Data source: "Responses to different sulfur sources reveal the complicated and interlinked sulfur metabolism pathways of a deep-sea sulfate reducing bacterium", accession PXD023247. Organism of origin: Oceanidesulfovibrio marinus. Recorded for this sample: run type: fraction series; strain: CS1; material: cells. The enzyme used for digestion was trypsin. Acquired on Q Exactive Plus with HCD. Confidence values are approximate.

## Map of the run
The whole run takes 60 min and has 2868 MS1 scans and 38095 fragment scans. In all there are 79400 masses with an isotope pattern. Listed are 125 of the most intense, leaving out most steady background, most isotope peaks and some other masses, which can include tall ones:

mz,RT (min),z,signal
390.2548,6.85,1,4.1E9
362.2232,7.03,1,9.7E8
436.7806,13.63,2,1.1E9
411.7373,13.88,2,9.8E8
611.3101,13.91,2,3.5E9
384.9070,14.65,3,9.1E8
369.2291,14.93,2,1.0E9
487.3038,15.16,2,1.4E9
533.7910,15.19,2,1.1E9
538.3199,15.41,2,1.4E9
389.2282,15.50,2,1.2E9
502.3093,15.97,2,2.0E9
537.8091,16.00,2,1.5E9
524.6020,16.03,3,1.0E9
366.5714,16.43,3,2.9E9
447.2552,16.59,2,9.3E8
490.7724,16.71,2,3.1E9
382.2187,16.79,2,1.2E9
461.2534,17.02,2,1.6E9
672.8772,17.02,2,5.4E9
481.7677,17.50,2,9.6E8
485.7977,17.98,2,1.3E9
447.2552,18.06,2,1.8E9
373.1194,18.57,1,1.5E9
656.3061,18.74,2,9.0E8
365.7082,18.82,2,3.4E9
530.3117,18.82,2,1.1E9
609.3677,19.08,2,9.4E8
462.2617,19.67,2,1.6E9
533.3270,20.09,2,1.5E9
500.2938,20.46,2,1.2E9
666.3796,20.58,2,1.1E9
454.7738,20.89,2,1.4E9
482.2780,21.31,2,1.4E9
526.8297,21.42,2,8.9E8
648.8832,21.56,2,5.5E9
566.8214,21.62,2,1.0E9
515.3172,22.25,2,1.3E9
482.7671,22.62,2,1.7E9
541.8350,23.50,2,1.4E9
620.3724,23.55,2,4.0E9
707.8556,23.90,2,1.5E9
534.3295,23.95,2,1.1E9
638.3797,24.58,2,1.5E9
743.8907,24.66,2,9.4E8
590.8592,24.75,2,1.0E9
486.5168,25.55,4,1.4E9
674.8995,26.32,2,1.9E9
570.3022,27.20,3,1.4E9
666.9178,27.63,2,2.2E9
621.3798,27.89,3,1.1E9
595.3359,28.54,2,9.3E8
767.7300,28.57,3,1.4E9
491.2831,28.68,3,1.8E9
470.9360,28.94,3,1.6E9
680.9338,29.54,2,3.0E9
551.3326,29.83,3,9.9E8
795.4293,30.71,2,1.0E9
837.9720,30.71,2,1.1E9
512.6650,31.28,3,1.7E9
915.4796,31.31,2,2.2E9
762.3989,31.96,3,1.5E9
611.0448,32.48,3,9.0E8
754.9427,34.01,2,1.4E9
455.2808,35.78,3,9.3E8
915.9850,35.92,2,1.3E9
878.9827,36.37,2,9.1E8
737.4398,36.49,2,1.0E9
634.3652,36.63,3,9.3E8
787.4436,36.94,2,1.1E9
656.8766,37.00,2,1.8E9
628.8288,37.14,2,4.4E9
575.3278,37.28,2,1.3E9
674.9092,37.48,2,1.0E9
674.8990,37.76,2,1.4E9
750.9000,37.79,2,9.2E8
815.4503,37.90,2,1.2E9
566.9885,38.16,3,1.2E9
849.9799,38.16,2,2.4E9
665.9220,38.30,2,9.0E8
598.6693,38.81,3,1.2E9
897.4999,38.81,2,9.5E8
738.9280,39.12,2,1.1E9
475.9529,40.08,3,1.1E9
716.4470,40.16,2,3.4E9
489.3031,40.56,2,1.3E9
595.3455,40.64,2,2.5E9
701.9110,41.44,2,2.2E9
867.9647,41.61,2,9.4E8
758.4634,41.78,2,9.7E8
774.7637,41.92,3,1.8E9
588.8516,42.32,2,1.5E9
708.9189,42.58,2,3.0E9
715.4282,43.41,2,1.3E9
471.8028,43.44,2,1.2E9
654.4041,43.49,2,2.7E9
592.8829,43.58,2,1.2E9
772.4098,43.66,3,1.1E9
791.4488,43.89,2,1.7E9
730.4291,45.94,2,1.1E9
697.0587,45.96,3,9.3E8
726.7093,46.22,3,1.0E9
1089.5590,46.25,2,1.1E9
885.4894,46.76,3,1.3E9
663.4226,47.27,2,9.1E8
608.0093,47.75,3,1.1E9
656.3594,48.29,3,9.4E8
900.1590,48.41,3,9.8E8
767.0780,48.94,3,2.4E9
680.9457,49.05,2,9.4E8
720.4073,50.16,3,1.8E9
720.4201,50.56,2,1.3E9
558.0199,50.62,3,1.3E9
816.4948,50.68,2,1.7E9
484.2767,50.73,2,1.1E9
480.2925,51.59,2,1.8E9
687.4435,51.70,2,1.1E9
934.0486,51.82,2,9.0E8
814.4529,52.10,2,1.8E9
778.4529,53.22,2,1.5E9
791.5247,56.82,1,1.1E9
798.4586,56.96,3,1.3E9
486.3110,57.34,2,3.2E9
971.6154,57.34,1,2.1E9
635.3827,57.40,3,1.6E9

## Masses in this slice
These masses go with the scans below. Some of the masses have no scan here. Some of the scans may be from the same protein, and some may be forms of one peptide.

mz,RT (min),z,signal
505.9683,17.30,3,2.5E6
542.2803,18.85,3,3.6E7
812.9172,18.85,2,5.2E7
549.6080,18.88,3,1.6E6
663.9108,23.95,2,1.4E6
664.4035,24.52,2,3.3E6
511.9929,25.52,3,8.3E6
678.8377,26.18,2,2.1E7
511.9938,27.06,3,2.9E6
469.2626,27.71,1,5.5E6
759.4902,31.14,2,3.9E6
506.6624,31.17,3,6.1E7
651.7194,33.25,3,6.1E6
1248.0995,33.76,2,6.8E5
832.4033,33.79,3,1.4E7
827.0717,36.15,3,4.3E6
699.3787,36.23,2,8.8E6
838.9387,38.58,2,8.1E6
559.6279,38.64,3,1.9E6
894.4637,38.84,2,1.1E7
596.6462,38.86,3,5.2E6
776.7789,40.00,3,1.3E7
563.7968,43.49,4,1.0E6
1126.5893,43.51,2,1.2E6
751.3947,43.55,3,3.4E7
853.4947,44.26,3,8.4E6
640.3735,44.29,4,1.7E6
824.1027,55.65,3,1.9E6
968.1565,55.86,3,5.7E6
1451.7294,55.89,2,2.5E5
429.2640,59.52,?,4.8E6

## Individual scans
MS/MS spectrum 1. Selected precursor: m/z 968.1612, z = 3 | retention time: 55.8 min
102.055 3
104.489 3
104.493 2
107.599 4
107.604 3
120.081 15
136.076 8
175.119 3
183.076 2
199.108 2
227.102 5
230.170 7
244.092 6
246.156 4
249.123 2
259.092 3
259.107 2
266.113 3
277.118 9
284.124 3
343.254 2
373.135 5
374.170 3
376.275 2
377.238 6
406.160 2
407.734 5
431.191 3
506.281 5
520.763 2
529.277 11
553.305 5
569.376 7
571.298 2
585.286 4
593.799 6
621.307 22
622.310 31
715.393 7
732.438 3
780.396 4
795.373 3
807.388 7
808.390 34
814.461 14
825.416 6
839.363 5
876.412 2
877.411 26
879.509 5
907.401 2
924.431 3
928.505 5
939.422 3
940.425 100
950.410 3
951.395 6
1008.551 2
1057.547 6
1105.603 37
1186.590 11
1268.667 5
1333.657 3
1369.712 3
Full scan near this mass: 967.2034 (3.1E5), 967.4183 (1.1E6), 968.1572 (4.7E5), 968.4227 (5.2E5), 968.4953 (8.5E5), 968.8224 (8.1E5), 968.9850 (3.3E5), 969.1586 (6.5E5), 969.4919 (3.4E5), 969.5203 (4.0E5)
ID: (tmt)-LGGGSNVNEEFEATYPEFYPLIAR (confidence 0.90)
From: Ferrous iron transport protein B (feoB, A0ABX6NLI3)
Annotation: immonium E = 102.055, immonium F = 120.081, immonium Y = 136.076, y1 = 175.119, whole tag = 230.170, y2 = 246.156, b1 = 343.254, int NEE = 373.135, int PEF = 374.170, int EEF = 406.160, y9²⁺ = 553.305, y5 = 569.376, b6 = 715.393, y6 = 732.438, b7 = 814.461, y7 = 879.509, b8 = 928.505, y8 = 1008.551, b9 = 1057.547, y9 = 1105.603, b10 = 1186.590, y10 = 1268.667, b11 = 1333.657, y11 = 1369.712

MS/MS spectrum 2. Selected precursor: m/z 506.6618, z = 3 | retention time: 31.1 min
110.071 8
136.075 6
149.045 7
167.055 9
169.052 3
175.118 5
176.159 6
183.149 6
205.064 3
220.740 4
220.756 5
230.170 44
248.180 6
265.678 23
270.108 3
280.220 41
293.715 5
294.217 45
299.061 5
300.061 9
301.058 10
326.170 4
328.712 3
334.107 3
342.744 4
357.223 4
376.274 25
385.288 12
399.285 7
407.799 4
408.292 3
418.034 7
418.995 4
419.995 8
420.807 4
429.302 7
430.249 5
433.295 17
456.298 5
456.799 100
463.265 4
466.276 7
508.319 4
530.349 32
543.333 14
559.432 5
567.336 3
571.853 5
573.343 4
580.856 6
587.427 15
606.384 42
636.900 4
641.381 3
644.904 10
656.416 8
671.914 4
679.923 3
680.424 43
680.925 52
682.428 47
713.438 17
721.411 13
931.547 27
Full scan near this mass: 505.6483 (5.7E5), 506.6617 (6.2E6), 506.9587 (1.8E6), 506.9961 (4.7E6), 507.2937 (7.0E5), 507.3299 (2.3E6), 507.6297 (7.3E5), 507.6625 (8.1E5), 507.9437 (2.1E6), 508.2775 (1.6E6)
ID: (tmt)-K(tmt)PLDVMK(tmt) (confidence 0.98)
From: CoB--CoM heterodisulfide reductase iron-sulfur subunit A family protein (DQK91_00235, A0A6P1ZKR0)
Annotation: whole tag = 230.170, b1²⁺ = 294.217, int PLD = 326.170, b2²⁺ = 342.744, y1 = 376.274, b3²⁺ = 399.285, b4²⁺ = 456.799, y6²⁺ = 466.276, a1 = 559.432, b6²⁺ = 571.853, b1 = 587.427, y3 = 606.384, y4 = 721.411, y6 = 931.547

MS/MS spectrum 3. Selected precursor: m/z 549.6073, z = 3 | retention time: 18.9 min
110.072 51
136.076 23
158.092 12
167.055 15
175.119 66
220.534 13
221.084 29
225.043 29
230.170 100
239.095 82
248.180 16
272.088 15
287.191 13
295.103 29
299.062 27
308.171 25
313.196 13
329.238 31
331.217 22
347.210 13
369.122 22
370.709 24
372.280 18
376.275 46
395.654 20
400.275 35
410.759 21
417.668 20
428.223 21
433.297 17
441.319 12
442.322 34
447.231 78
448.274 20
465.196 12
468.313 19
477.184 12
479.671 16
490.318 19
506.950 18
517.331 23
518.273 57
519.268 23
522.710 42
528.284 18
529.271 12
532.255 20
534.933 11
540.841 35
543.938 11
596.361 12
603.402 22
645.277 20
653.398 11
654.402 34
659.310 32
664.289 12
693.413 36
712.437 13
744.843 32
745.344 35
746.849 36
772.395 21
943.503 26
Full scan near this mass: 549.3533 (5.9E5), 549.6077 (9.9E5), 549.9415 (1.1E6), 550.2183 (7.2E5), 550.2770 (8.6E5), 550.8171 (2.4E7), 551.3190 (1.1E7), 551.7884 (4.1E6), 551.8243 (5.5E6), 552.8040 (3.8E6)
ID: (tmt)-TAC(cam)TEDDLNK(tmt) with a sodium ion in place of a proton (+21.982 Da); the site is not settled (confidence 0.40)
From: CoB--CoM heterodisulfide reductase iron-sulfur subunit A family protein (DQK91_00235, A0A6P1ZKR0), if the peptide is right
Annotation: whole tag = 230.170, b1 = 331.217, y4²⁺ = 370.709, y1 = 376.275, y5²⁺ = 428.223, y2 = 490.318, y3 = 603.402

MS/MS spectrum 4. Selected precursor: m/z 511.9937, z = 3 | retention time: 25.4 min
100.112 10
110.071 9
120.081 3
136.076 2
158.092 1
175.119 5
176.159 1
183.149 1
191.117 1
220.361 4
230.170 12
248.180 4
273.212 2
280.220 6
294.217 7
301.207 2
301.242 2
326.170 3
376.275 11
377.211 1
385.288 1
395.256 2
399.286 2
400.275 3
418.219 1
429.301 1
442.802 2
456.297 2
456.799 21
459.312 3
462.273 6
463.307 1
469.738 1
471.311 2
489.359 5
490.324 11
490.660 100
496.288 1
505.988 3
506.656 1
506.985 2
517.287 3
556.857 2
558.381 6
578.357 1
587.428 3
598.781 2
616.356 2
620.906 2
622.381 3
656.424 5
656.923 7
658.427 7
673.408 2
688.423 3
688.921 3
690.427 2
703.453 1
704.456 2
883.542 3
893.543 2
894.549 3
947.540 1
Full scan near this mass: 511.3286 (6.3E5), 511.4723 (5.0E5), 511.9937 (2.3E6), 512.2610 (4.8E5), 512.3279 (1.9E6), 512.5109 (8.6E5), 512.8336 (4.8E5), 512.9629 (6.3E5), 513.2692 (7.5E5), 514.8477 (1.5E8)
Compared with scan 2, the neutral mass is about 16.00 Da heavier. Shared peaks include that scan's b1, b1²⁺, b3²⁺, b4²⁺ and y1. Shifted by that mass: scan 2's y3 to 622.381, y6 to 947.540.
ID: (tmt)-K(tmt)PLDVM(ox)K(tmt) (confidence 0.95)
From: CoB--CoM heterodisulfide reductase iron-sulfur subunit A family protein (DQK91_00235, A0A6P1ZKR0)
Annotation: whole tag = 230.170, b1²⁺ = 294.217, y1 = 376.275, b3²⁺ = 399.286, b4²⁺ = 456.799, y2-CH4SO = 459.312, precursor-CH4SO³⁺ = 490.660, precursor-H2O³⁺ = 505.988, y3-CH4SO = 558.381, b1 = 587.428, y3 = 622.381, y4-CH4SO = 673.408, y6-CH4SO = 883.542, y6 = 947.540

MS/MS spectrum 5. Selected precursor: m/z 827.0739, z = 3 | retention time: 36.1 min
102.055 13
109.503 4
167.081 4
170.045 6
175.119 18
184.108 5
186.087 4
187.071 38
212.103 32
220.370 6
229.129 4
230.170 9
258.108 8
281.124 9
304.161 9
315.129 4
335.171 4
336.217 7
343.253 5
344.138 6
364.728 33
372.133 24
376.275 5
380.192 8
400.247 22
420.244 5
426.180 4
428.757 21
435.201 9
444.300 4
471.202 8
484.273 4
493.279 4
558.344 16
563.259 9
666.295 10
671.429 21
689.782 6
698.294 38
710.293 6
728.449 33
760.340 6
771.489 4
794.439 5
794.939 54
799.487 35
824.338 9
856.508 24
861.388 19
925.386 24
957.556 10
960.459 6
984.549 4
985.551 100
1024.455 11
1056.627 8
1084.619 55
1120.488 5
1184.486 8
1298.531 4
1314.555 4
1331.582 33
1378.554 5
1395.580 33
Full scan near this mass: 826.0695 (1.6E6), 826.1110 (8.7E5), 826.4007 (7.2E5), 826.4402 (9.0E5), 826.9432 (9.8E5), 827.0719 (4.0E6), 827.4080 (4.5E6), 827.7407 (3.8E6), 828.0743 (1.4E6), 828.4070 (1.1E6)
ID: (tmt)-LTNLGAGEVPNC(cam)VTNM(ox)QMER (confidence 0.99)
From: CoB--CoM heterodisulfide reductase iron-sulfur subunit A family protein (DQK91_00235, A0A6P1ZKR0)
Annotation: immonium E = 102.055, y1 = 175.119, int PN-CO = 184.108, int GAG = 186.087, int GE = 187.071, int PN = 212.103, whole tag = 230.170, int AGE = 258.108, y2 = 304.161, int GAGE = 315.129, b1 = 343.253, int PNC(cam) = 372.133, y3 = 435.201, b2 = 444.300, int VPNC(cam) = 471.202, b3 = 558.344, y4 = 563.259, y11-CH4SO²⁺ = 666.295, b4 = 671.429, y11-NH3²⁺ = 689.782, y11²⁺ = 698.294, y5 = 710.293, b5 = 728.449, y6-CH4SO = 760.340, a6 = 771.489, b6 = 799.487, y6 = 824.338, b7 = 856.508, y7-CH4SO = 861.388, y7 = 925.386, a8 = 957.556, y8-CH4SO = 960.459, b8 = 985.551, y8 = 1024.455, a9 = 1056.627, b9 = 1084.619, y9-CH4SO = 1120.488, y9 = 1184.486, y10 = 1298.531, y11-CH4SO = 1331.582, y11-NH3 = 1378.554, y11 = 1395.580

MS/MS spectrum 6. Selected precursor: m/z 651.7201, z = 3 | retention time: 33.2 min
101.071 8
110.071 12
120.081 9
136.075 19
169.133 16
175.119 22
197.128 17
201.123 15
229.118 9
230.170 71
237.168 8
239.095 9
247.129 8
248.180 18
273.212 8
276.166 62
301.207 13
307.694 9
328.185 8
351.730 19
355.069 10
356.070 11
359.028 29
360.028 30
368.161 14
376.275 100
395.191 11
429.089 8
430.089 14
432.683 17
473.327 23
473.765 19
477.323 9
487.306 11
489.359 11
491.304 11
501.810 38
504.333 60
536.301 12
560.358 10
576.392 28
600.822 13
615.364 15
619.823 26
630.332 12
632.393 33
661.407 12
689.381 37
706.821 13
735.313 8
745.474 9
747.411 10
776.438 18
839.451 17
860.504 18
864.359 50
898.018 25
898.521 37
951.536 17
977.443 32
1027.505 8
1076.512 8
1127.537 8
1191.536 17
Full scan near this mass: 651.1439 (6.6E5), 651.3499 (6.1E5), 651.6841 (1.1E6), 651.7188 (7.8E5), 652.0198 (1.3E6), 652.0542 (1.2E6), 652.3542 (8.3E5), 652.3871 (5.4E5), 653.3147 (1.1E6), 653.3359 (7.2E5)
ID: (tmt)-ATGWK(tmt)PYDVTK(tmt) (confidence 0.99)
From: CoB--CoM heterodisulfide reductase iron-sulfur subunit A family protein (DQK91_00235, A0A6P1ZKR0)
Annotation: immonium Y = 136.075, whole tag = 230.170, a1 = 273.212, b1 = 301.207, y1 = 376.275, y2 = 477.323, b5²⁺ = 501.810, y3 = 576.392, b8²⁺ = 689.381, y6 = 951.536

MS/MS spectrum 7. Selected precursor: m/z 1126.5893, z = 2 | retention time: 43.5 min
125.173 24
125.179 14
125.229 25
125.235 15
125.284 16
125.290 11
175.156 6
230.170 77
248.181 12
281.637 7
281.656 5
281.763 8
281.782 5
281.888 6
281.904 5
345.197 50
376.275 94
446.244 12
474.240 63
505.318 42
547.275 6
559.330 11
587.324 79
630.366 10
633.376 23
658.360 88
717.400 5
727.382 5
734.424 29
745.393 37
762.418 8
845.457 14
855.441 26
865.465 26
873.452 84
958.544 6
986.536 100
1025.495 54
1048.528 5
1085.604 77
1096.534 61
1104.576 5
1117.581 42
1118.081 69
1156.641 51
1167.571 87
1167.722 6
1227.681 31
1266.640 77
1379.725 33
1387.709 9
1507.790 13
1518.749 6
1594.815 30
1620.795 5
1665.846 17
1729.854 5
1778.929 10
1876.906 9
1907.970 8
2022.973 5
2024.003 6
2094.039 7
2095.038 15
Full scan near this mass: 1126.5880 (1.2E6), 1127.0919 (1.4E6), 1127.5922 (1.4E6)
ID: (tmt)-DELASQIVAAC(cam)MTQEK(tmt) (confidence 0.99)
From: Ferrous iron transport protein B (feoB, A0ABX6NLI3)
Annotation: whole tag = 230.170, b1 = 345.197, y1 = 376.275, a2 = 446.244, b2 = 474.240, y2 = 505.318, a3 = 559.330, b3 = 587.324, a4 = 630.366, y3 = 633.376, b4 = 658.360, y4-NH3 = 717.400, b5-H2O = 727.382, y4 = 734.424, b5 = 745.393, a6 = 845.457, b6-H2O = 855.441, y5 = 865.465, b6 = 873.452, a7 = 958.544, b7 = 986.536, y6 = 1025.495, b8 = 1085.604, y7 = 1096.534, precursor-H2O²⁺ = 1117.581, precursor-NH3²⁺ = 1118.081, b9 = 1156.641, y8 = 1167.571, b10 = 1227.681, y9 = 1266.640, y10 = 1379.725, b11 = 1387.709, y11 = 1507.790, b12 = 1518.749, y12 = 1594.815, y13 = 1665.846, b14-H2O = 1729.854, y14 = 1778.929, b15 = 1876.906, y15 = 1907.970

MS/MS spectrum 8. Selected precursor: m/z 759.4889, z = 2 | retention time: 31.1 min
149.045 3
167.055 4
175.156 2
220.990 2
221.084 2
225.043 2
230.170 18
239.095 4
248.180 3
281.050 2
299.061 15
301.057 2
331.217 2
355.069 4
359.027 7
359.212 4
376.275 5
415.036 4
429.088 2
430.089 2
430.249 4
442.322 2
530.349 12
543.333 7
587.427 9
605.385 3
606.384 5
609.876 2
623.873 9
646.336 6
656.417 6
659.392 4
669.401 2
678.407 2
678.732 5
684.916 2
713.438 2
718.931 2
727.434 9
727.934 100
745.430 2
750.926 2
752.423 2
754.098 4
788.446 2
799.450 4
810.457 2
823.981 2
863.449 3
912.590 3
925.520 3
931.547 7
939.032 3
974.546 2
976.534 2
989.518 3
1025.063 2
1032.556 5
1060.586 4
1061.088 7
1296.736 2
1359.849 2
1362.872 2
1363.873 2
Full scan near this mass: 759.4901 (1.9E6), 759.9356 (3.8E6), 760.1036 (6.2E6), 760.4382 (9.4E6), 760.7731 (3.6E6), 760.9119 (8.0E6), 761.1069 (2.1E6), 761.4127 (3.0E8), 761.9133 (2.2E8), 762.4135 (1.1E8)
Same neutral mass as scan 2, in a different charge state and at about the same time. Recurring here: scan 2's b1, y1, y3 and y6.
ID: (tmt)-K(tmt)PLDVMK(tmt) (confidence 0.75)
From: CoB--CoM heterodisulfide reductase iron-sulfur subunit A family protein (DQK91_00235, A0A6P1ZKR0), if the peptide is right
Annotation: whole tag = 230.170, y1 = 376.275, b1 = 587.427, y3 = 606.384, b4 = 912.590, y6 = 931.547
Another precursor seems to contribute: (tmt)-EALLGM(ox)EPGK(tmt), 2+, precursor 759.94. Ions: b2 = 430.249, y3 = 530.349, b3 = 543.333, b4 = 656.417, y4 = 659.392, b5 = 713.438, y6 = 863.449, y7 = 976.534, b7 = 989.518

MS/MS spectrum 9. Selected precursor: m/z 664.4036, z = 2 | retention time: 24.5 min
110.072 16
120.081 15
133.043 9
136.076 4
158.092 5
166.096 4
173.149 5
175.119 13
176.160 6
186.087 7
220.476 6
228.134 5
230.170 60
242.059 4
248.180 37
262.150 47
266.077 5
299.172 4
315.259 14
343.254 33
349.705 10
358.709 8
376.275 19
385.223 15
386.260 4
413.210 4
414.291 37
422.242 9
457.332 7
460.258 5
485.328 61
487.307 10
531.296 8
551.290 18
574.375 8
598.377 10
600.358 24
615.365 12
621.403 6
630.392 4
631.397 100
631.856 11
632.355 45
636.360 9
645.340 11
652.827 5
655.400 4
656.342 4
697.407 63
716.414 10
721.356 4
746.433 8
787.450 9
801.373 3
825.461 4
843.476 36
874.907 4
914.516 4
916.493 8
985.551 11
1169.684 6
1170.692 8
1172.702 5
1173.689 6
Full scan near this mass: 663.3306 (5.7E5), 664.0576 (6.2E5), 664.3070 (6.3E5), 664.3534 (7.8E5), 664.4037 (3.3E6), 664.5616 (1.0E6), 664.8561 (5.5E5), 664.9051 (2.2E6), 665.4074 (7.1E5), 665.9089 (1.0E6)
ID: (tmt)-IAAPN(deam)GPTK(tmt) (confidence 0.99)
From: CoB--CoM heterodisulfide reductase iron-sulfur subunit A family protein (DQK91_00235, A0A6P1ZKR0)
Annotation: whole tag = 230.170, a1 = 315.259, b1 = 343.254, y1 = 376.275, b2 = 414.291, y6²⁺ = 422.242, a3 = 457.332, b3 = 485.328, y3 = 574.375, y4 = 631.397, precursor-H2O²⁺ = 655.400, b5 = 697.407, y6-H2O = 825.461, y6 = 843.476, y7 = 914.516, y8 = 985.551

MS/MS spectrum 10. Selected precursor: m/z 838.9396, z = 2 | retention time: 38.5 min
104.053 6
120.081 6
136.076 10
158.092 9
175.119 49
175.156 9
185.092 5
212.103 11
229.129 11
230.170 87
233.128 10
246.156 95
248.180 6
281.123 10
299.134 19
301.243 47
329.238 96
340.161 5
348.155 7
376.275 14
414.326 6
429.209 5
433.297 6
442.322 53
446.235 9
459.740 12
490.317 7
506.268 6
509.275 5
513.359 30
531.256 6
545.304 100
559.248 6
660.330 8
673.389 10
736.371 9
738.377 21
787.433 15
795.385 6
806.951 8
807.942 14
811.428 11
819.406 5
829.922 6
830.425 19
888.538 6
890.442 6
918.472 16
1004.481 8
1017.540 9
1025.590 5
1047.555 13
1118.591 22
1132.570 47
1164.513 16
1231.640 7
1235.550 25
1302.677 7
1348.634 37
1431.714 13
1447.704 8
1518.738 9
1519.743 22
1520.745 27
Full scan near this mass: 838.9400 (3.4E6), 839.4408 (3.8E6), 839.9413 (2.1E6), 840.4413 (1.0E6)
ID: (tmt)-VLAC(cam)NMVDVAEAR (confidence 0.99)
From: Ferrous iron transport protein B (feoB, A0ABX6NLI3)
Annotation: immonium M = 104.053, y1-NH3 = 158.092, y1 = 175.119, y2-NH3 = 229.129, whole tag = 230.170, y2 = 246.156, a1 = 301.243, b1 = 329.238, a2 = 414.326, y4-NH3 = 429.209, b2 = 442.322, y4 = 446.235, b3 = 513.359, y5 = 545.304, y6 = 660.330, b4 = 673.389, b5 = 787.433, precursor-NH3²⁺ = 830.425, y8 = 890.442, b6 = 918.472, y9 = 1004.481, b7 = 1017.540, b8 = 1132.570, y10 = 1164.513, b9 = 1231.640, y11 = 1235.550, b10 = 1302.677, y12 = 1348.634, b11 = 1431.714

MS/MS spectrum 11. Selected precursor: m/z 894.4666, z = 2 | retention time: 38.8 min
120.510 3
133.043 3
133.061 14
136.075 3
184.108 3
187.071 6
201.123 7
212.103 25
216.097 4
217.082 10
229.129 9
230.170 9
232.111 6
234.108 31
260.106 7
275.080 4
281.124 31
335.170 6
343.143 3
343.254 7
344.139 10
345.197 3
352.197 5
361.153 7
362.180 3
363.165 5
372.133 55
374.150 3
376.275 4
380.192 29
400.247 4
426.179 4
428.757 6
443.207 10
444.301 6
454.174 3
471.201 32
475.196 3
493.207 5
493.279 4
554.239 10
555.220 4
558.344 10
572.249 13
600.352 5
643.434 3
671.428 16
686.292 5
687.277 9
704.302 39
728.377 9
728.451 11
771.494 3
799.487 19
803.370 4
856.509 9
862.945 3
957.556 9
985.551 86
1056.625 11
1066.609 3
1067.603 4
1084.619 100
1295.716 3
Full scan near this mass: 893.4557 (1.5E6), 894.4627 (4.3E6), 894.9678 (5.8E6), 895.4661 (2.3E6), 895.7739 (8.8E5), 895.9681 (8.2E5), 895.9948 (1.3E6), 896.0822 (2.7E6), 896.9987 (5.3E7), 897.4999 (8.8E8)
Compared with scan 5, this peptide measures about 691.28 Da lighter. Shared peaks include that scan's b2, b3, b4, b5, b6, b7, b8 and b9. Moved by the same mass: that scan's y6 to 133.061 (y1 here), y7 to 234.108 (y2 here), y9 to 493.207 (y4 here), y11 to 704.302 (y6 here).
ID: (tmt)-LTNLGAGEVPNC(cam)VTN (confidence 0.99)
From: CoB--CoM heterodisulfide reductase iron-sulfur subunit A family protein (DQK91_00235, A0A6P1ZKR0)
Annotation: immonium C(cam) = 133.043, y1 = 133.061, int PN-CO = 184.108, int GE = 187.071, int VT = 201.123, int PN = 212.103, y2-H2O = 216.097, y2-NH3 = 217.082, whole tag = 230.170, int C(cam)V-CO = 232.111, y2 = 234.108, int C(cam)V = 260.106, int NC(cam) = 275.080, int C(cam)VT-H2O = 343.143, b1 = 343.254, int C(cam)VT = 361.153, int PNC(cam) = 372.133, int NC(cam)V = 374.150, b2 = 444.301, int VPNC(cam) = 471.201, y4-H2O = 475.196, y4 = 493.207, b3 = 558.344, int PNC(cam)VT = 572.249, a4 = 643.434, b4 = 671.428, y6-H2O = 686.292, y6-NH3 = 687.277, y6 = 704.302, b5 = 728.451, a6 = 771.494, b6 = 799.487, y7 = 803.370, b7 = 856.509, a8 = 957.556, b8 = 985.551, a9 = 1056.625, b9-H2O = 1066.609, b9-H2O isotope = 1067.603, b9 = 1084.619, b11 = 1295.716

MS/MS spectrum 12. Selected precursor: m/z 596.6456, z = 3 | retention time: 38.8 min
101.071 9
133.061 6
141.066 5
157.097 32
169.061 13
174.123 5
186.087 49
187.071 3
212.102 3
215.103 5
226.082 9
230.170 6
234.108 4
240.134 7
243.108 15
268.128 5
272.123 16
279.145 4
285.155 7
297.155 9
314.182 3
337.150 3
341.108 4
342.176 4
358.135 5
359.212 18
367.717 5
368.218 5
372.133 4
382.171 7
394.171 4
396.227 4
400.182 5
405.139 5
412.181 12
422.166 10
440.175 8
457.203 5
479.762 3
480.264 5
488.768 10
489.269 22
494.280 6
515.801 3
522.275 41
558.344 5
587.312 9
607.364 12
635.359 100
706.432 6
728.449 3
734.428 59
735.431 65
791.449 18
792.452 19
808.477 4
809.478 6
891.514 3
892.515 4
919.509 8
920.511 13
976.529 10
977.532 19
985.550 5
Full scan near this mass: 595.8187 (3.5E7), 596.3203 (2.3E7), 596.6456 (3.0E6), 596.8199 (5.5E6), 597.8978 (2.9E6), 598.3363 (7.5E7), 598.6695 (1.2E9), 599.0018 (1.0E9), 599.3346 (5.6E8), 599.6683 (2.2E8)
ID: (tmt)-LTNLGAGEVPNC(cam)VTN (confidence 0.25)
From: CoB--CoM heterodisulfide reductase iron-sulfur subunit A family protein (DQK91_00235, A0A6P1ZKR0), if the peptide is right
Annotation: y1 = 133.061, whole tag = 230.170, y2 = 234.108, b3 = 558.344, b5 = 728.449, b8 = 985.550

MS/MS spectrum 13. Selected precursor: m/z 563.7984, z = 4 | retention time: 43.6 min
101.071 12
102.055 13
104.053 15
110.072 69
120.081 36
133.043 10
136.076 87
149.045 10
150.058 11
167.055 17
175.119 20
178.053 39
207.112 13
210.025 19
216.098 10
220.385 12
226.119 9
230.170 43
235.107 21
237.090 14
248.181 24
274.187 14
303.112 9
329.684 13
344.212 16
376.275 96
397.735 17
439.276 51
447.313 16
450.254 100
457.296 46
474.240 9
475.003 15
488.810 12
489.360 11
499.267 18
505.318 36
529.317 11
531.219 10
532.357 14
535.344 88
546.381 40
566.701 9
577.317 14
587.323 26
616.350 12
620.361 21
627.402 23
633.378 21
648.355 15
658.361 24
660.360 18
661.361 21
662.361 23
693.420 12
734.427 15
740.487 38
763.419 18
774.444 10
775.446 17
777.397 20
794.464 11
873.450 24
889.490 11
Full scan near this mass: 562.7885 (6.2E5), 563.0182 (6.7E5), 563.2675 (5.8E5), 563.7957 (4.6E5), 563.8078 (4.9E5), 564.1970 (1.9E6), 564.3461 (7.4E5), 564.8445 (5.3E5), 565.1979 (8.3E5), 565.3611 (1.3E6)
Same neutral mass as scan 7, at another charge and at about the same time. Shared peaks include that scan's b2, b3, b4, b6, y1, y2, y3 and y4.
ID: (tmt)-DELASQIVAAC(cam)MTQEK(tmt) (confidence 0.99)
From: Ferrous iron transport protein B (feoB, A0ABX6NLI3)
Annotation: immonium Q = 101.071, immonium E = 102.055, immonium M = 104.053, immonium C(cam) = 133.043, whole tag = 230.170, y1 = 376.275, b2 = 474.240, y2 = 505.318, b3 = 587.323, y3-NH3 = 616.350, y3 = 633.378, b4 = 658.361, y4 = 734.427, b6 = 873.450

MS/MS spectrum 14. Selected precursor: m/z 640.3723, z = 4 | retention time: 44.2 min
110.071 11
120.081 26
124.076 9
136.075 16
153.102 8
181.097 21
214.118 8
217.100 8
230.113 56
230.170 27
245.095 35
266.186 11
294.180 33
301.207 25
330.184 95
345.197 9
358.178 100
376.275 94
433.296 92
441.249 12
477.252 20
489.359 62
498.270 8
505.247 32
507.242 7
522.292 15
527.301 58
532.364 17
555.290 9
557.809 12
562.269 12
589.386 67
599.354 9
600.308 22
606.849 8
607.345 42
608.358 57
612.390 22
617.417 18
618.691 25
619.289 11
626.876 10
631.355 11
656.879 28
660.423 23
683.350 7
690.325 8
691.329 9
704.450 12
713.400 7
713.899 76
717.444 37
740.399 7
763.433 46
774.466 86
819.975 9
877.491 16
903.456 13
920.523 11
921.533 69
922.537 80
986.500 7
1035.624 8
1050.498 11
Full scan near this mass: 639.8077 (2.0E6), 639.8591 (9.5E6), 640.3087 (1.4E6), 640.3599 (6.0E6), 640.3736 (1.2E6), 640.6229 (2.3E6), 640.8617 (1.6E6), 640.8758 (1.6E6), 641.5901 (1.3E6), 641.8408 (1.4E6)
ID: (tmt)-N(deam)EK(tmt)PDAVVNVLDTSQLK(tmt) (confidence 0.99)
From: Ferrous iron transport protein B (feoB, A0ABX6NLI3)
Annotation: whole tag = 230.170, b1 = 345.197, y1 = 376.275, y2 = 489.359, b5²⁺ = 522.292, b6²⁺ = 557.809, b7²⁺ = 607.345, y3 = 617.417, b8²⁺ = 656.879, y4 = 704.450, b9²⁺ = 713.899, b10²⁺ = 763.433, b11²⁺ = 819.975, b12²⁺ = 877.491, y6 = 920.523

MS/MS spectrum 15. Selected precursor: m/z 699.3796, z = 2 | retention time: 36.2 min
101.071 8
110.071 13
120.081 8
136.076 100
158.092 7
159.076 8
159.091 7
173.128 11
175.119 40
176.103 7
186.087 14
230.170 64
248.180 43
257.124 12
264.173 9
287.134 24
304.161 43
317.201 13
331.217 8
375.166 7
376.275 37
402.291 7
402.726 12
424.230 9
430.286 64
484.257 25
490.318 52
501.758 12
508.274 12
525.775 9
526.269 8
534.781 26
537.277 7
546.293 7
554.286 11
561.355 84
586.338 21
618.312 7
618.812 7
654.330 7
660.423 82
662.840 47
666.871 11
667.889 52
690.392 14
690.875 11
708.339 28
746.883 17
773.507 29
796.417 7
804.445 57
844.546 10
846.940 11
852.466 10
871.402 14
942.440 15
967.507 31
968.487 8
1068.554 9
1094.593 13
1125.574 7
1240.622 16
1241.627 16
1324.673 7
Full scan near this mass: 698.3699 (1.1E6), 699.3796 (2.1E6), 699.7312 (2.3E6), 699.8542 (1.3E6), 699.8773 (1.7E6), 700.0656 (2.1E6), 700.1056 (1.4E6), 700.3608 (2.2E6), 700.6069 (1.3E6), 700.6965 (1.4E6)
ID: (tmt)-SLTSFSLEER (confidence 0.99)
From: Ferrous iron transport protein B (feoB, A0ABX6NLI3)
Annotation: immonium F = 120.081, y1-NH3 = 158.092, y1 = 175.119, whole tag = 230.170, y2-NH3 = 287.134, y2 = 304.161, b1 = 317.201, a2 = 402.291, b2 = 430.286, y4 = 546.293, b6 = 852.466, b8 = 1094.593

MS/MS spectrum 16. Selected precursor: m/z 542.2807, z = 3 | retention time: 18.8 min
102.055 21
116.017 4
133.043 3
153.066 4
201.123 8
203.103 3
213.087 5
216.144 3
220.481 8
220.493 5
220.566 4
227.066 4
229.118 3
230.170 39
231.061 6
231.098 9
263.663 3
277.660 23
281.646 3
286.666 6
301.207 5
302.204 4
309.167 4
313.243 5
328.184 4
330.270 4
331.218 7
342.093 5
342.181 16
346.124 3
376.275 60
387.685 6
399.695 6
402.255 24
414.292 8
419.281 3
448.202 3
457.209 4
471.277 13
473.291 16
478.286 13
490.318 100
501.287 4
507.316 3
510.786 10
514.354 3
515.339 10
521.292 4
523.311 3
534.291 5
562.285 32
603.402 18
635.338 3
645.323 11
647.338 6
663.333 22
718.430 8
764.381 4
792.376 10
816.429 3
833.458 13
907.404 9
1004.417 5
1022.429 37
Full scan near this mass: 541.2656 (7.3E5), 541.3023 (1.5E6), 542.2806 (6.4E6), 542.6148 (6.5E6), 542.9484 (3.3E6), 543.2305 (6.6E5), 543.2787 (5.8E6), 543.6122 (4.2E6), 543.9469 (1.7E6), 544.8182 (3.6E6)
ID: (tmt)-TAC(cam)TEDDLNK(tmt) (confidence 0.99)
From: CoB--CoM heterodisulfide reductase iron-sulfur subunit A family protein (DQK91_00235, A0A6P1ZKR0)
Annotation: immonium E = 102.055, immonium C(cam) = 133.043, int DL-CO = 201.123, int TE-CO = 203.103, int TE-H2O = 213.087, int DL = 229.118, whole tag = 230.170, int DD = 231.061, int TE = 231.098, y3²⁺ = 302.204, b1 = 331.218, int TED = 346.124, y1 = 376.275, b2 = 402.255, y2-NH3 = 473.291, y2 = 490.318, a3 = 534.291, b3 = 562.285, y3 = 603.402, a4 = 635.338, b4-H2O = 645.323, b4 = 663.333, y4 = 718.430, a5 = 764.381, b5 = 792.376, y5-NH3 = 816.429, y5 = 833.458, b6 = 907.404, b7-H2O = 1004.417, b7 = 1022.429

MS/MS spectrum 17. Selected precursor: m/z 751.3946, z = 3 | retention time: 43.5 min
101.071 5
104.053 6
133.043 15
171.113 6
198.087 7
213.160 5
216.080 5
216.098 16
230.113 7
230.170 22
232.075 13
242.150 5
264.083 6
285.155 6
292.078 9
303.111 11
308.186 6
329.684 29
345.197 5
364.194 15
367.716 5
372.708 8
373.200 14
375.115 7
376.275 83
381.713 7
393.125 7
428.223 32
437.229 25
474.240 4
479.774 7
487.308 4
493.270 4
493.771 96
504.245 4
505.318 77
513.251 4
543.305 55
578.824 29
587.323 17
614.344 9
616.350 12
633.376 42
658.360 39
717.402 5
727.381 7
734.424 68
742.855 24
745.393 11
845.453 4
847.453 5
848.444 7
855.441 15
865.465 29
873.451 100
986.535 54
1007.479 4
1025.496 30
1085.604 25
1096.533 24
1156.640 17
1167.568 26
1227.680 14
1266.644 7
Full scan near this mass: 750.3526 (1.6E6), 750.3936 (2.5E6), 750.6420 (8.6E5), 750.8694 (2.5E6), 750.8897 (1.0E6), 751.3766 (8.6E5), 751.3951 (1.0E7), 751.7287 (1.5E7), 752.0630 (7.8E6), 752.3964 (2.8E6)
Same neutral mass as scan 7, in a different charge state and at about the same time. Recurring here: scan 7's y2, y3, y4, y5, y6, y7, y8 and y9.
ID: (tmt)-DELASQIVAAC(cam)MTQEK(tmt) (confidence 0.99)
From: Ferrous iron transport protein B (feoB, A0ABX6NLI3)
Annotation: immonium Q = 101.071, immonium M = 104.053, immonium C(cam) = 133.043, int VA = 171.113, int SQ-H2O = 198.087, int IV = 213.160, int SQ = 216.098, int TQ = 230.113, whole tag = 230.170, int AC(cam) = 232.075, int QI = 242.150, int C(cam)M-CO = 264.083, int C(cam)M = 292.078, int AAC(cam) = 303.111, y3-H2O²⁺ = 308.186, b1 = 345.197, y4²⁺ = 367.716, int C(cam)MT-H2O = 375.115, y1 = 376.275, int C(cam)MT = 393.125, b2 = 474.240, y2-H2O = 487.308, y6-H2O²⁺ = 504.245, y2 = 505.318, y6²⁺ = 513.251, b3 = 587.323, y3-NH3 = 616.350, y3 = 633.376, b4 = 658.360, y4-NH3 = 717.402, b5-H2O = 727.381, y4 = 734.424, b5 = 745.393, a6 = 845.453, y5-H2O = 847.453, y5-NH3 = 848.444, b6-H2O = 855.441, y5 = 865.465, b6 = 873.451, b7 = 986.535, y6-H2O = 1007.479, y6 = 1025.496, b8 = 1085.604, y7 = 1096.533, b9 = 1156.640, y8 = 1167.568, b10 = 1227.680, y9 = 1266.644

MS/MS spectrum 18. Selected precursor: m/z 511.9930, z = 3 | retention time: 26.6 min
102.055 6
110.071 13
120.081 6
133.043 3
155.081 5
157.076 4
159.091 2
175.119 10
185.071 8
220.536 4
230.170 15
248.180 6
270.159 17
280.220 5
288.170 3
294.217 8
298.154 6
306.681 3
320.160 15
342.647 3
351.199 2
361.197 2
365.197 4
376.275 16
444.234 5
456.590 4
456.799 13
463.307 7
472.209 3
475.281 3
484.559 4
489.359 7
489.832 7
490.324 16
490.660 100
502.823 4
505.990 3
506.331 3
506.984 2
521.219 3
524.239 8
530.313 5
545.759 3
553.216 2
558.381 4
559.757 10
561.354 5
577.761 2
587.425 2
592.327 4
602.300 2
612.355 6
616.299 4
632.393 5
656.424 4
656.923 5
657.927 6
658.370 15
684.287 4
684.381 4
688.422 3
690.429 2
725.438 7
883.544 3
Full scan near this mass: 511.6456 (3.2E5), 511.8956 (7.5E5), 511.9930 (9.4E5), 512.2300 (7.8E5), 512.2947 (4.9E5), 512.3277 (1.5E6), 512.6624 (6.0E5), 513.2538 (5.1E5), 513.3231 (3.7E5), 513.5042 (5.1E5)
The same precursor as scan 4. Shared peaks include that scan's b1, b1²⁺, b4²⁺ and y1.
ID: (tmt)-K(tmt)PLDVM(ox)K(tmt) (confidence 0.90)
From: CoB--CoM heterodisulfide reductase iron-sulfur subunit A family protein (DQK91_00235, A0A6P1ZKR0)
Annotation: whole tag = 230.170, b1²⁺ = 294.217, y1 = 376.275, b4²⁺ = 456.799, precursor-CH4SO³⁺ = 490.660, precursor-H2O³⁺ = 505.990, b5²⁺ = 506.331, y3-CH4SO = 558.381, b1 = 587.425, y6-CH4SO = 883.544

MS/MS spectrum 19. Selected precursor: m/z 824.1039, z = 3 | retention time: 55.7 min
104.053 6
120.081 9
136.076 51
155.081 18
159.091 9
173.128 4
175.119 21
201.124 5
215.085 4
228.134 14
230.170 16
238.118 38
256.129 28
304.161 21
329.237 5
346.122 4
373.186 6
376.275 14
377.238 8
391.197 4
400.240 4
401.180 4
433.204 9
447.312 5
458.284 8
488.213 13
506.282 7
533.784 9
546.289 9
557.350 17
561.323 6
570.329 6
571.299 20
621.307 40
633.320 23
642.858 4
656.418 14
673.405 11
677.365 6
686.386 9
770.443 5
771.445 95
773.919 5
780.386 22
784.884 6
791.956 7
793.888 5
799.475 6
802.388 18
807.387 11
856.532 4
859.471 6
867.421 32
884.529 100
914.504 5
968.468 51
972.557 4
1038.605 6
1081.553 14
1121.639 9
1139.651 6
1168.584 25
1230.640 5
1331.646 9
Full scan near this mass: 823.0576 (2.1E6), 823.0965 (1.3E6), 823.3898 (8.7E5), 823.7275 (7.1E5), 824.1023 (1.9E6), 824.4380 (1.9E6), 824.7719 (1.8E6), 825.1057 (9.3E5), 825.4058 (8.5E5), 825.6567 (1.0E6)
Relative to scan 15, the neutral mass is about 1072.55 Da heavier. Recurring here: scan 15's y1, y2 and y4.
ID: (tmt)-VEVVDLPGTYSLTSFSLEER (confidence 0.99)
From: Ferrous iron transport protein B (feoB, A0ABX6NLI3)
Annotation: immonium F = 120.081, immonium Y = 136.076, int PG = 155.081, int SL-CO = 173.128, y1 = 175.119, int SL = 201.124, whole tag = 230.170, int PGT-H2O = 238.118, int PGT = 256.129, y2 = 304.161, b1 = 329.237, y3 = 433.204, b2 = 458.284, y4 = 546.289, b3 = 557.350, y5 = 633.320, b4 = 656.418, b5 = 771.445, y6 = 780.386, y14-H2O²⁺ = 784.884, y14²⁺ = 793.888, a6 = 856.532, y7 = 867.421, b6 = 884.529, y8 = 968.468, b8 = 1038.605, y9 = 1081.553, b9-H2O = 1121.639, b9 = 1139.651, y10 = 1168.584, y11 = 1331.646

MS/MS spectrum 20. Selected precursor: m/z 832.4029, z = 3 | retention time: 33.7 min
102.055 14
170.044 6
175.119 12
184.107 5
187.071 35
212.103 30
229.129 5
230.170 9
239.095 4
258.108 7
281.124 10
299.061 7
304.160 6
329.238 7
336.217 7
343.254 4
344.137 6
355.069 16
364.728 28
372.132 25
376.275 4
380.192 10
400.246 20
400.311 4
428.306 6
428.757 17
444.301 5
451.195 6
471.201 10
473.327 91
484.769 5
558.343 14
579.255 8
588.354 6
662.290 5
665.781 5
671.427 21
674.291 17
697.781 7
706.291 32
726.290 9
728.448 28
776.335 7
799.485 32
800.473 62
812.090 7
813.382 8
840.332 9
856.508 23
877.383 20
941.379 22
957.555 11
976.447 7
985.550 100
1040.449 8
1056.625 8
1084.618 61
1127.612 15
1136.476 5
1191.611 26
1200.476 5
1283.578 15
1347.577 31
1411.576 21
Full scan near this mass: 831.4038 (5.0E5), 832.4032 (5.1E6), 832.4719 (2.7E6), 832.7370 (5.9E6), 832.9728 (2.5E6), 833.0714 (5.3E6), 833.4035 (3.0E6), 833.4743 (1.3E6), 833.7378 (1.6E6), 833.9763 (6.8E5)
Compared with scan 5, the neutral mass is about 15.99 Da heavier. The peaks in common include scan 5's b4, b5, b6, b7, b8, b9, y1 and y2. Shifted by that mass: that scan's y3 to 451.195, y4 to 579.255, y5 to 726.290, y6 to 840.332, y7 to 941.379.
ID: (tmt)-LTNLGAGEVPNC(cam)VTNM(ox)QM(ox)ER (confidence 0.99)
From: CoB--CoM heterodisulfide reductase iron-sulfur subunit A family protein (DQK91_00235, A0A6P1ZKR0)
Annotation: immonium E = 102.055, y1 = 175.119, int PN-CO = 184.107, int GE = 187.071, int PN = 212.103, whole tag = 230.170, int AGE = 258.108, y4-H2O²⁺ = 281.124, y2 = 304.160, b1 = 343.254, int PNC(cam) = 372.132, b2 = 444.301, y3 = 451.195, int VPNC(cam) = 471.201, b3 = 558.343, y4 = 579.255, y5-CH4SO = 662.290, b4 = 671.427, y11-CH4SO²⁺ = 674.291, y11-NH3²⁺ = 697.781, y11²⁺ = 706.291, y5 = 726.290, b5 = 728.448, y6-CH4SO = 776.335, b6 = 799.485, y6 = 840.332, b7 = 856.508, y7-CH4SO = 877.383, y7 = 941.379, a8 = 957.555, y8-CH4SO = 976.447, b8 = 985.550, y8 = 1040.449, a9 = 1056.625, b9 = 1084.618, y9-CH4SO = 1136.476, y9 = 1200.476, y11-CH4SO = 1347.577, y11 = 1411.576

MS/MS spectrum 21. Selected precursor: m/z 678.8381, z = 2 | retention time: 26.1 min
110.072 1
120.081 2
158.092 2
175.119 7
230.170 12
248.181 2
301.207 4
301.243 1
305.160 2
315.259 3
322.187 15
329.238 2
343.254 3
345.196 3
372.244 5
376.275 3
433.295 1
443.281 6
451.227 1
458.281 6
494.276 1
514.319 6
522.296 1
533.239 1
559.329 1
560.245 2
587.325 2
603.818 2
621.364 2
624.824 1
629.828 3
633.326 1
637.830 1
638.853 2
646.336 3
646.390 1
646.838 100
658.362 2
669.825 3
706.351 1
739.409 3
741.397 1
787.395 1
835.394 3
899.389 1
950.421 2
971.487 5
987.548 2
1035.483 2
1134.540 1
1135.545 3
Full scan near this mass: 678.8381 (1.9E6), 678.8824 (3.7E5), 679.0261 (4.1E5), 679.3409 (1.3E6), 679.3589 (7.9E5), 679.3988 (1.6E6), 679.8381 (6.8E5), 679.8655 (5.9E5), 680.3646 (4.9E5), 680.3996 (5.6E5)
ID: (tmt)-IDEAM(ox)TEFR (confidence 0.99)
From: Ferrous iron transport protein B (feoB, A0ABX6NLI3)
Annotation: immonium F = 120.081, y1-NH3 = 158.092, y1 = 175.119, whole tag = 230.170, y2-NH3 = 305.160, a1 = 315.259, y2 = 322.187, b1 = 343.254, y3 = 451.227, b2 = 458.281, a3 = 559.329, b3 = 587.325, precursor-CH4SO²⁺ = 646.838, b4 = 658.362, precursor-H2O²⁺ = 669.825, y6-CH4SO = 706.351, b5-CH4SO = 741.397, b5-H2O = 787.395, y7-CH4SO = 835.394, y7 = 899.389, y8-CH4SO = 950.421, b7-CH4SO = 971.487, b7 = 1035.483

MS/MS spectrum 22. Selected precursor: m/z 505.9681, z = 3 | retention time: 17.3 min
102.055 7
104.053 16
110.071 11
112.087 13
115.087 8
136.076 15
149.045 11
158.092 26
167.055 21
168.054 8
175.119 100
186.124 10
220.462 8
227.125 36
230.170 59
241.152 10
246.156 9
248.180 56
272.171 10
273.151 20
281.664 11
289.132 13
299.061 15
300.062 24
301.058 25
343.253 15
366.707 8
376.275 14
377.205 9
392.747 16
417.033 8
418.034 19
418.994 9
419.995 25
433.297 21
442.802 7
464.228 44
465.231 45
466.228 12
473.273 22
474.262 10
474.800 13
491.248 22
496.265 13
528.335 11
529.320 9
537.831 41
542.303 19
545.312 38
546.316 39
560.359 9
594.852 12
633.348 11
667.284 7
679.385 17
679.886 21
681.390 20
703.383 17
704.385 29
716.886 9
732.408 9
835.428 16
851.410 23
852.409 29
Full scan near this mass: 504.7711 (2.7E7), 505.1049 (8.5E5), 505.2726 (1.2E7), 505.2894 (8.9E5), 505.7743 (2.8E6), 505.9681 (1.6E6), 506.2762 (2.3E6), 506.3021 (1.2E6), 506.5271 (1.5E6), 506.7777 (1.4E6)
ID: (tmt)-GQ(deam)IVRPSDGK(tmt) (confidence 0.25)
From: CoB--CoM heterodisulfide reductase iron-sulfur subunit A family protein (DQK91_00235, A0A6P1ZKR0), if the peptide is right
Annotation: immonium R-NH3 = 112.087, whole tag = 230.170, y5²⁺ = 366.707, y1 = 376.275, b5²⁺ = 392.747, y2 = 433.297, b3 = 529.320, b8²⁺ = 542.303, y5 = 732.408

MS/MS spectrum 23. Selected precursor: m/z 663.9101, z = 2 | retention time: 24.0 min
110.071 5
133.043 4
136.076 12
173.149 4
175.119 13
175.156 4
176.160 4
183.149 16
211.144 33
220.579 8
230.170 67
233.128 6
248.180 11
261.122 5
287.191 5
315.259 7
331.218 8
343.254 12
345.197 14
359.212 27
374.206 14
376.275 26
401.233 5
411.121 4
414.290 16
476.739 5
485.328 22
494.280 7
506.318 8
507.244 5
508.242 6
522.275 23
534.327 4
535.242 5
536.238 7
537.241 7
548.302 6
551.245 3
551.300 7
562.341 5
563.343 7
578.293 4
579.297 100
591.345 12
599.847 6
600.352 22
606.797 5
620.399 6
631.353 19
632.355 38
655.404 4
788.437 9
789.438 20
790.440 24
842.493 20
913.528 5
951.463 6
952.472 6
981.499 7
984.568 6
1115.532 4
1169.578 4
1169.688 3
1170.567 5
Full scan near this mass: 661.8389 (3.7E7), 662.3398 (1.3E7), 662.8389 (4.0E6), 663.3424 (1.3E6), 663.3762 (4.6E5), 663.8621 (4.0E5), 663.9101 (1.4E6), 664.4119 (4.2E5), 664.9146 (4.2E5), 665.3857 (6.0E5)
Against scan 9, this peptide measures about 0.99 Da lighter. Shared peaks include that scan's b1, b2, b3 and y1. Moved by the same mass: that scan's y6 to 842.493, y7 to 913.528, y8 to 984.568.
ID: (tmt)-IAAPNGPTK(tmt) (confidence 0.99)
From: CoB--CoM heterodisulfide reductase iron-sulfur subunit A family protein (DQK91_00235, A0A6P1ZKR0)
Annotation: whole tag = 230.170, a1 = 315.259, b1 = 343.254, y1 = 376.275, b2 = 414.290, b3 = 485.328, y6 = 842.493, y7 = 913.528, y8 = 984.568

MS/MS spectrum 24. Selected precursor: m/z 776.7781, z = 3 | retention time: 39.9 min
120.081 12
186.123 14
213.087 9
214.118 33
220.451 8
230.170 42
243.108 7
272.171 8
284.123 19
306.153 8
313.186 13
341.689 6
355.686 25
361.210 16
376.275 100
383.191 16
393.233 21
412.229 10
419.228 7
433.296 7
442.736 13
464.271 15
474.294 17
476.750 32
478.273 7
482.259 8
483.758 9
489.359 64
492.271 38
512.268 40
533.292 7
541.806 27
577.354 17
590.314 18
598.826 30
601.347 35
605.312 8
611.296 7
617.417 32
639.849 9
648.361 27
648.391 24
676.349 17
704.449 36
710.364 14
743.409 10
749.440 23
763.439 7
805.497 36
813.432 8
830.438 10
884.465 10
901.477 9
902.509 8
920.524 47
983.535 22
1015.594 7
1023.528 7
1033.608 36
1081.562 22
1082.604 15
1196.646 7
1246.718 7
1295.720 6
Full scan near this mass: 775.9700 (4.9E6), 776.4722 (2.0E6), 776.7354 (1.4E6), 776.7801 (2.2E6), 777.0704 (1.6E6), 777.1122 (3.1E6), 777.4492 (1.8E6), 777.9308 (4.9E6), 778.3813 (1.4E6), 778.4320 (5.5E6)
Compared with scan 14, this peptide measures about 230.15 Da lighter. Recurring here: scan 14's y1, y2, y3, y4 and y6. Moved by the same mass, divided by the ion's charge: that scan's b6²⁺ to 442.736, b7²⁺ to 492.271, b8²⁺ to 541.806, b9²⁺ to 598.826, b10²⁺ to 648.361.
ID: NEK(tmt)PDAVVNVLDTSQLK(tmt) (confidence 0.99)
From: Ferrous iron transport protein B (feoB, A0ABX6NLI3)
Annotation: int VN-CO = 186.123, int PD = 213.087, int VN = 214.118, whole tag = 230.170, int PDA = 284.123, int VVN = 313.186, y1 = 376.275, int PDAV = 383.191, b6²⁺ = 442.736, int PDAVV = 482.259, b7-NH3²⁺ = 483.758, y2 = 489.359, b7²⁺ = 492.271, b8-NH3²⁺ = 533.292, b8²⁺ = 541.806, b9-NH3²⁺ = 590.314, b9²⁺ = 598.826, b3 = 601.347, y3 = 617.417, b10-NH3²⁺ = 639.849, b10²⁺ = 648.361, y4 = 704.449, y12-H2O²⁺ = 749.440, y5 = 805.497, b5 = 813.432, b6 = 884.465, y6-H2O = 902.509, y6 = 920.524, b7 = 983.535, y7-H2O = 1015.594, y7 = 1033.608, b8 = 1082.604, b9 = 1196.646, y9 = 1246.718, b10 = 1295.720

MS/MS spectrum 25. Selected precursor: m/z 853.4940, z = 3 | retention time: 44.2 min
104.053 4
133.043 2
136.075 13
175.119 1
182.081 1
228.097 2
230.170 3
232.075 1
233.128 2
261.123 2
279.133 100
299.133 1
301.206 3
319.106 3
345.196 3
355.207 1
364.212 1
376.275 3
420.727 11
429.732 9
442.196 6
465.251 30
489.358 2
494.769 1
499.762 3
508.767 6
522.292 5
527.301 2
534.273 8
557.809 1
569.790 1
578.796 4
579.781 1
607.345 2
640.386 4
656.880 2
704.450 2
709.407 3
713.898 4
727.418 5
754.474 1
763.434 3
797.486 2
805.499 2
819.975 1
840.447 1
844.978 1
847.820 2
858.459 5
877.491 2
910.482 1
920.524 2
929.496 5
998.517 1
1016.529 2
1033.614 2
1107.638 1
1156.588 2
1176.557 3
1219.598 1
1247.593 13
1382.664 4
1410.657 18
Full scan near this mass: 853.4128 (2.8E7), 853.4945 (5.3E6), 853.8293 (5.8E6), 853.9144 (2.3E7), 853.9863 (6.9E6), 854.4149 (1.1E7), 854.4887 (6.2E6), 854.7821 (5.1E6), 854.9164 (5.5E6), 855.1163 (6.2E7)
Same neutral mass as scan 14, at another charge and at about the same time. The peaks in common include that scan's b9²⁺, b10²⁺, b11²⁺, b12²⁺, y1, y2, y4 and y6.
ID: (tmt)-N(deam)EK(tmt)PDAVVNVLDTSQLK(tmt) (confidence 0.90)
From: Ferrous iron transport protein B (feoB, A0ABX6NLI3)
Annotation: whole tag = 230.170, b1 = 345.196, y1 = 376.275, y2 = 489.358, b5²⁺ = 522.292, b6²⁺ = 557.809, b7²⁺ = 607.345, b8²⁺ = 656.880, y4 = 704.450, b9²⁺ = 713.898, b10²⁺ = 763.434, y5 = 805.499, b11²⁺ = 819.975, precursor-NH3³⁺ = 847.820, b12²⁺ = 877.491, y6 = 920.524, y7 = 1033.614, y16²⁺ = 1107.638

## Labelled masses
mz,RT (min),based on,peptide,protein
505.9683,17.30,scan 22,(tmt)-GQ(deam)IVRPSDGK(tmt) (only a guess),"CoB--CoM heterodisulfide reductase iron-sulfur subunit A family protein (A0A6P1ZKR0), if the peptide is right"
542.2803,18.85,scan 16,(tmt)-TAC(cam)TEDDLNK(tmt),CoB--CoM heterodisulfide reductase iron-sulfur subunit A family protein (A0A6P1ZKR0)
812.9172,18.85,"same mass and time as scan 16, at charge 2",(tmt)-TAC(cam)TEDDLNK(tmt),CoB--CoM heterodisulfide reductase iron-sulfur subunit A family protein (A0A6P1ZKR0)
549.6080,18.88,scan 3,(tmt)-TAC(cam)TEDDLNK(tmt) with a sodium ion in place of a proton (+21.982 Da) (unlocalised) (only a guess),"CoB--CoM heterodisulfide reductase iron-sulfur subunit A family protein (A0A6P1ZKR0), if the peptide is right"
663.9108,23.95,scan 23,(tmt)-IAAPNGPTK(tmt),CoB--CoM heterodisulfide reductase iron-sulfur subunit A family protein (A0A6P1ZKR0)
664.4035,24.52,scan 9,(tmt)-IAAPN(deam)GPTK(tmt),CoB--CoM heterodisulfide reductase iron-sulfur subunit A family protein (A0A6P1ZKR0)
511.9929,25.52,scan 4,(tmt)-K(tmt)PLDVM(ox)K(tmt),CoB--CoM heterodisulfide reductase iron-sulfur subunit A family protein (A0A6P1ZKR0)
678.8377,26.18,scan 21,(tmt)-IDEAM(ox)TEFR,feoB
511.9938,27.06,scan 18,(tmt)-K(tmt)PLDVM(ox)K(tmt),CoB--CoM heterodisulfide reductase iron-sulfur subunit A family protein (A0A6P1ZKR0)
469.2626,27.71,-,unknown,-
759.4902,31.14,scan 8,(tmt)-K(tmt)PLDVMK(tmt) (uncertain),"CoB--CoM heterodisulfide reductase iron-sulfur subunit A family protein (A0A6P1ZKR0), if the peptide is right"
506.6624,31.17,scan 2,(tmt)-K(tmt)PLDVMK(tmt),CoB--CoM heterodisulfide reductase iron-sulfur subunit A family protein (A0A6P1ZKR0)
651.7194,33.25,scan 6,(tmt)-ATGWK(tmt)PYDVTK(tmt),CoB--CoM heterodisulfide reductase iron-sulfur subunit A family protein (A0A6P1ZKR0)
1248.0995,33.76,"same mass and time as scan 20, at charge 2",(tmt)-LTNLGAGEVPNC(cam)VTNM(ox)QM(ox)ER,CoB--CoM heterodisulfide reductase iron-sulfur subunit A family protein (A0A6P1ZKR0)
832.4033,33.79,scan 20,(tmt)-LTNLGAGEVPNC(cam)VTNM(ox)QM(ox)ER,CoB--CoM heterodisulfide reductase iron-sulfur subunit A family protein (A0A6P1ZKR0)
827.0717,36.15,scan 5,(tmt)-LTNLGAGEVPNC(cam)VTNM(ox)QMER,CoB--CoM heterodisulfide reductase iron-sulfur subunit A family protein (A0A6P1ZKR0)
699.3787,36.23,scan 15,(tmt)-SLTSFSLEER,feoB
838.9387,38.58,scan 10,(tmt)-VLAC(cam)NMVDVAEAR,feoB
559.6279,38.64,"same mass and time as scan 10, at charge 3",(tmt)-VLAC(cam)NMVDVAEAR,feoB
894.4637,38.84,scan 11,(tmt)-LTNLGAGEVPNC(cam)VTN,CoB--CoM heterodisulfide reductase iron-sulfur subunit A family protein (A0A6P1ZKR0)
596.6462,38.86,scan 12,(tmt)-LTNLGAGEVPNC(cam)VTN (only a guess),"CoB--CoM heterodisulfide reductase iron-sulfur subunit A family protein (A0A6P1ZKR0), if the peptide is right"
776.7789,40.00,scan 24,NEK(tmt)PDAVVNVLDTSQLK(tmt),feoB
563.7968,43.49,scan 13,(tmt)-DELASQIVAAC(cam)MTQEK(tmt),feoB
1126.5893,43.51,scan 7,(tmt)-DELASQIVAAC(cam)MTQEK(tmt),feoB
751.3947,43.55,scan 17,(tmt)-DELASQIVAAC(cam)MTQEK(tmt),feoB
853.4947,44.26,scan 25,(tmt)-N(deam)EK(tmt)PDAVVNVLDTSQLK(tmt),feoB
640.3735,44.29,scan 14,(tmt)-N(deam)EK(tmt)PDAVVNVLDTSQLK(tmt),feoB
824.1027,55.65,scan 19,(tmt)-VEVVDLPGTYSLTSFSLEER,feoB
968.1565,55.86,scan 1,(tmt)-LGGGSNVNEEFEATYPEFYPLIAR,feoB
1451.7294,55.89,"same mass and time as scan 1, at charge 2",(tmt)-LGGGSNVNEEFEATYPEFYPLIAR,feoB
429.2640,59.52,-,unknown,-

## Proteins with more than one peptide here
- Scans 1, 7, 10, 13, 14, 15, 17, 19, 21, 24 and 25: 7 peptides of Ferrous iron transport protein B (feoB, A0ABX6NLI3). These scans cover residues 55-74, 82-98, 115-127, 263-278, 566-574 and 609-632 of its 835 residues.
- Scans 2, 4, 5, 6, 9, 11, 16, 18, 20 and 23: 6 peptides of CoB--CoM heterodisulfide reductase iron-sulfur subunit A family protein (DQK91_00235, A0A6P1ZKR0). These scans cover residues 149-158, 184-223 and 386-392 of its 411 residues. Scans 3, 8, 12 and 22 may belong here too.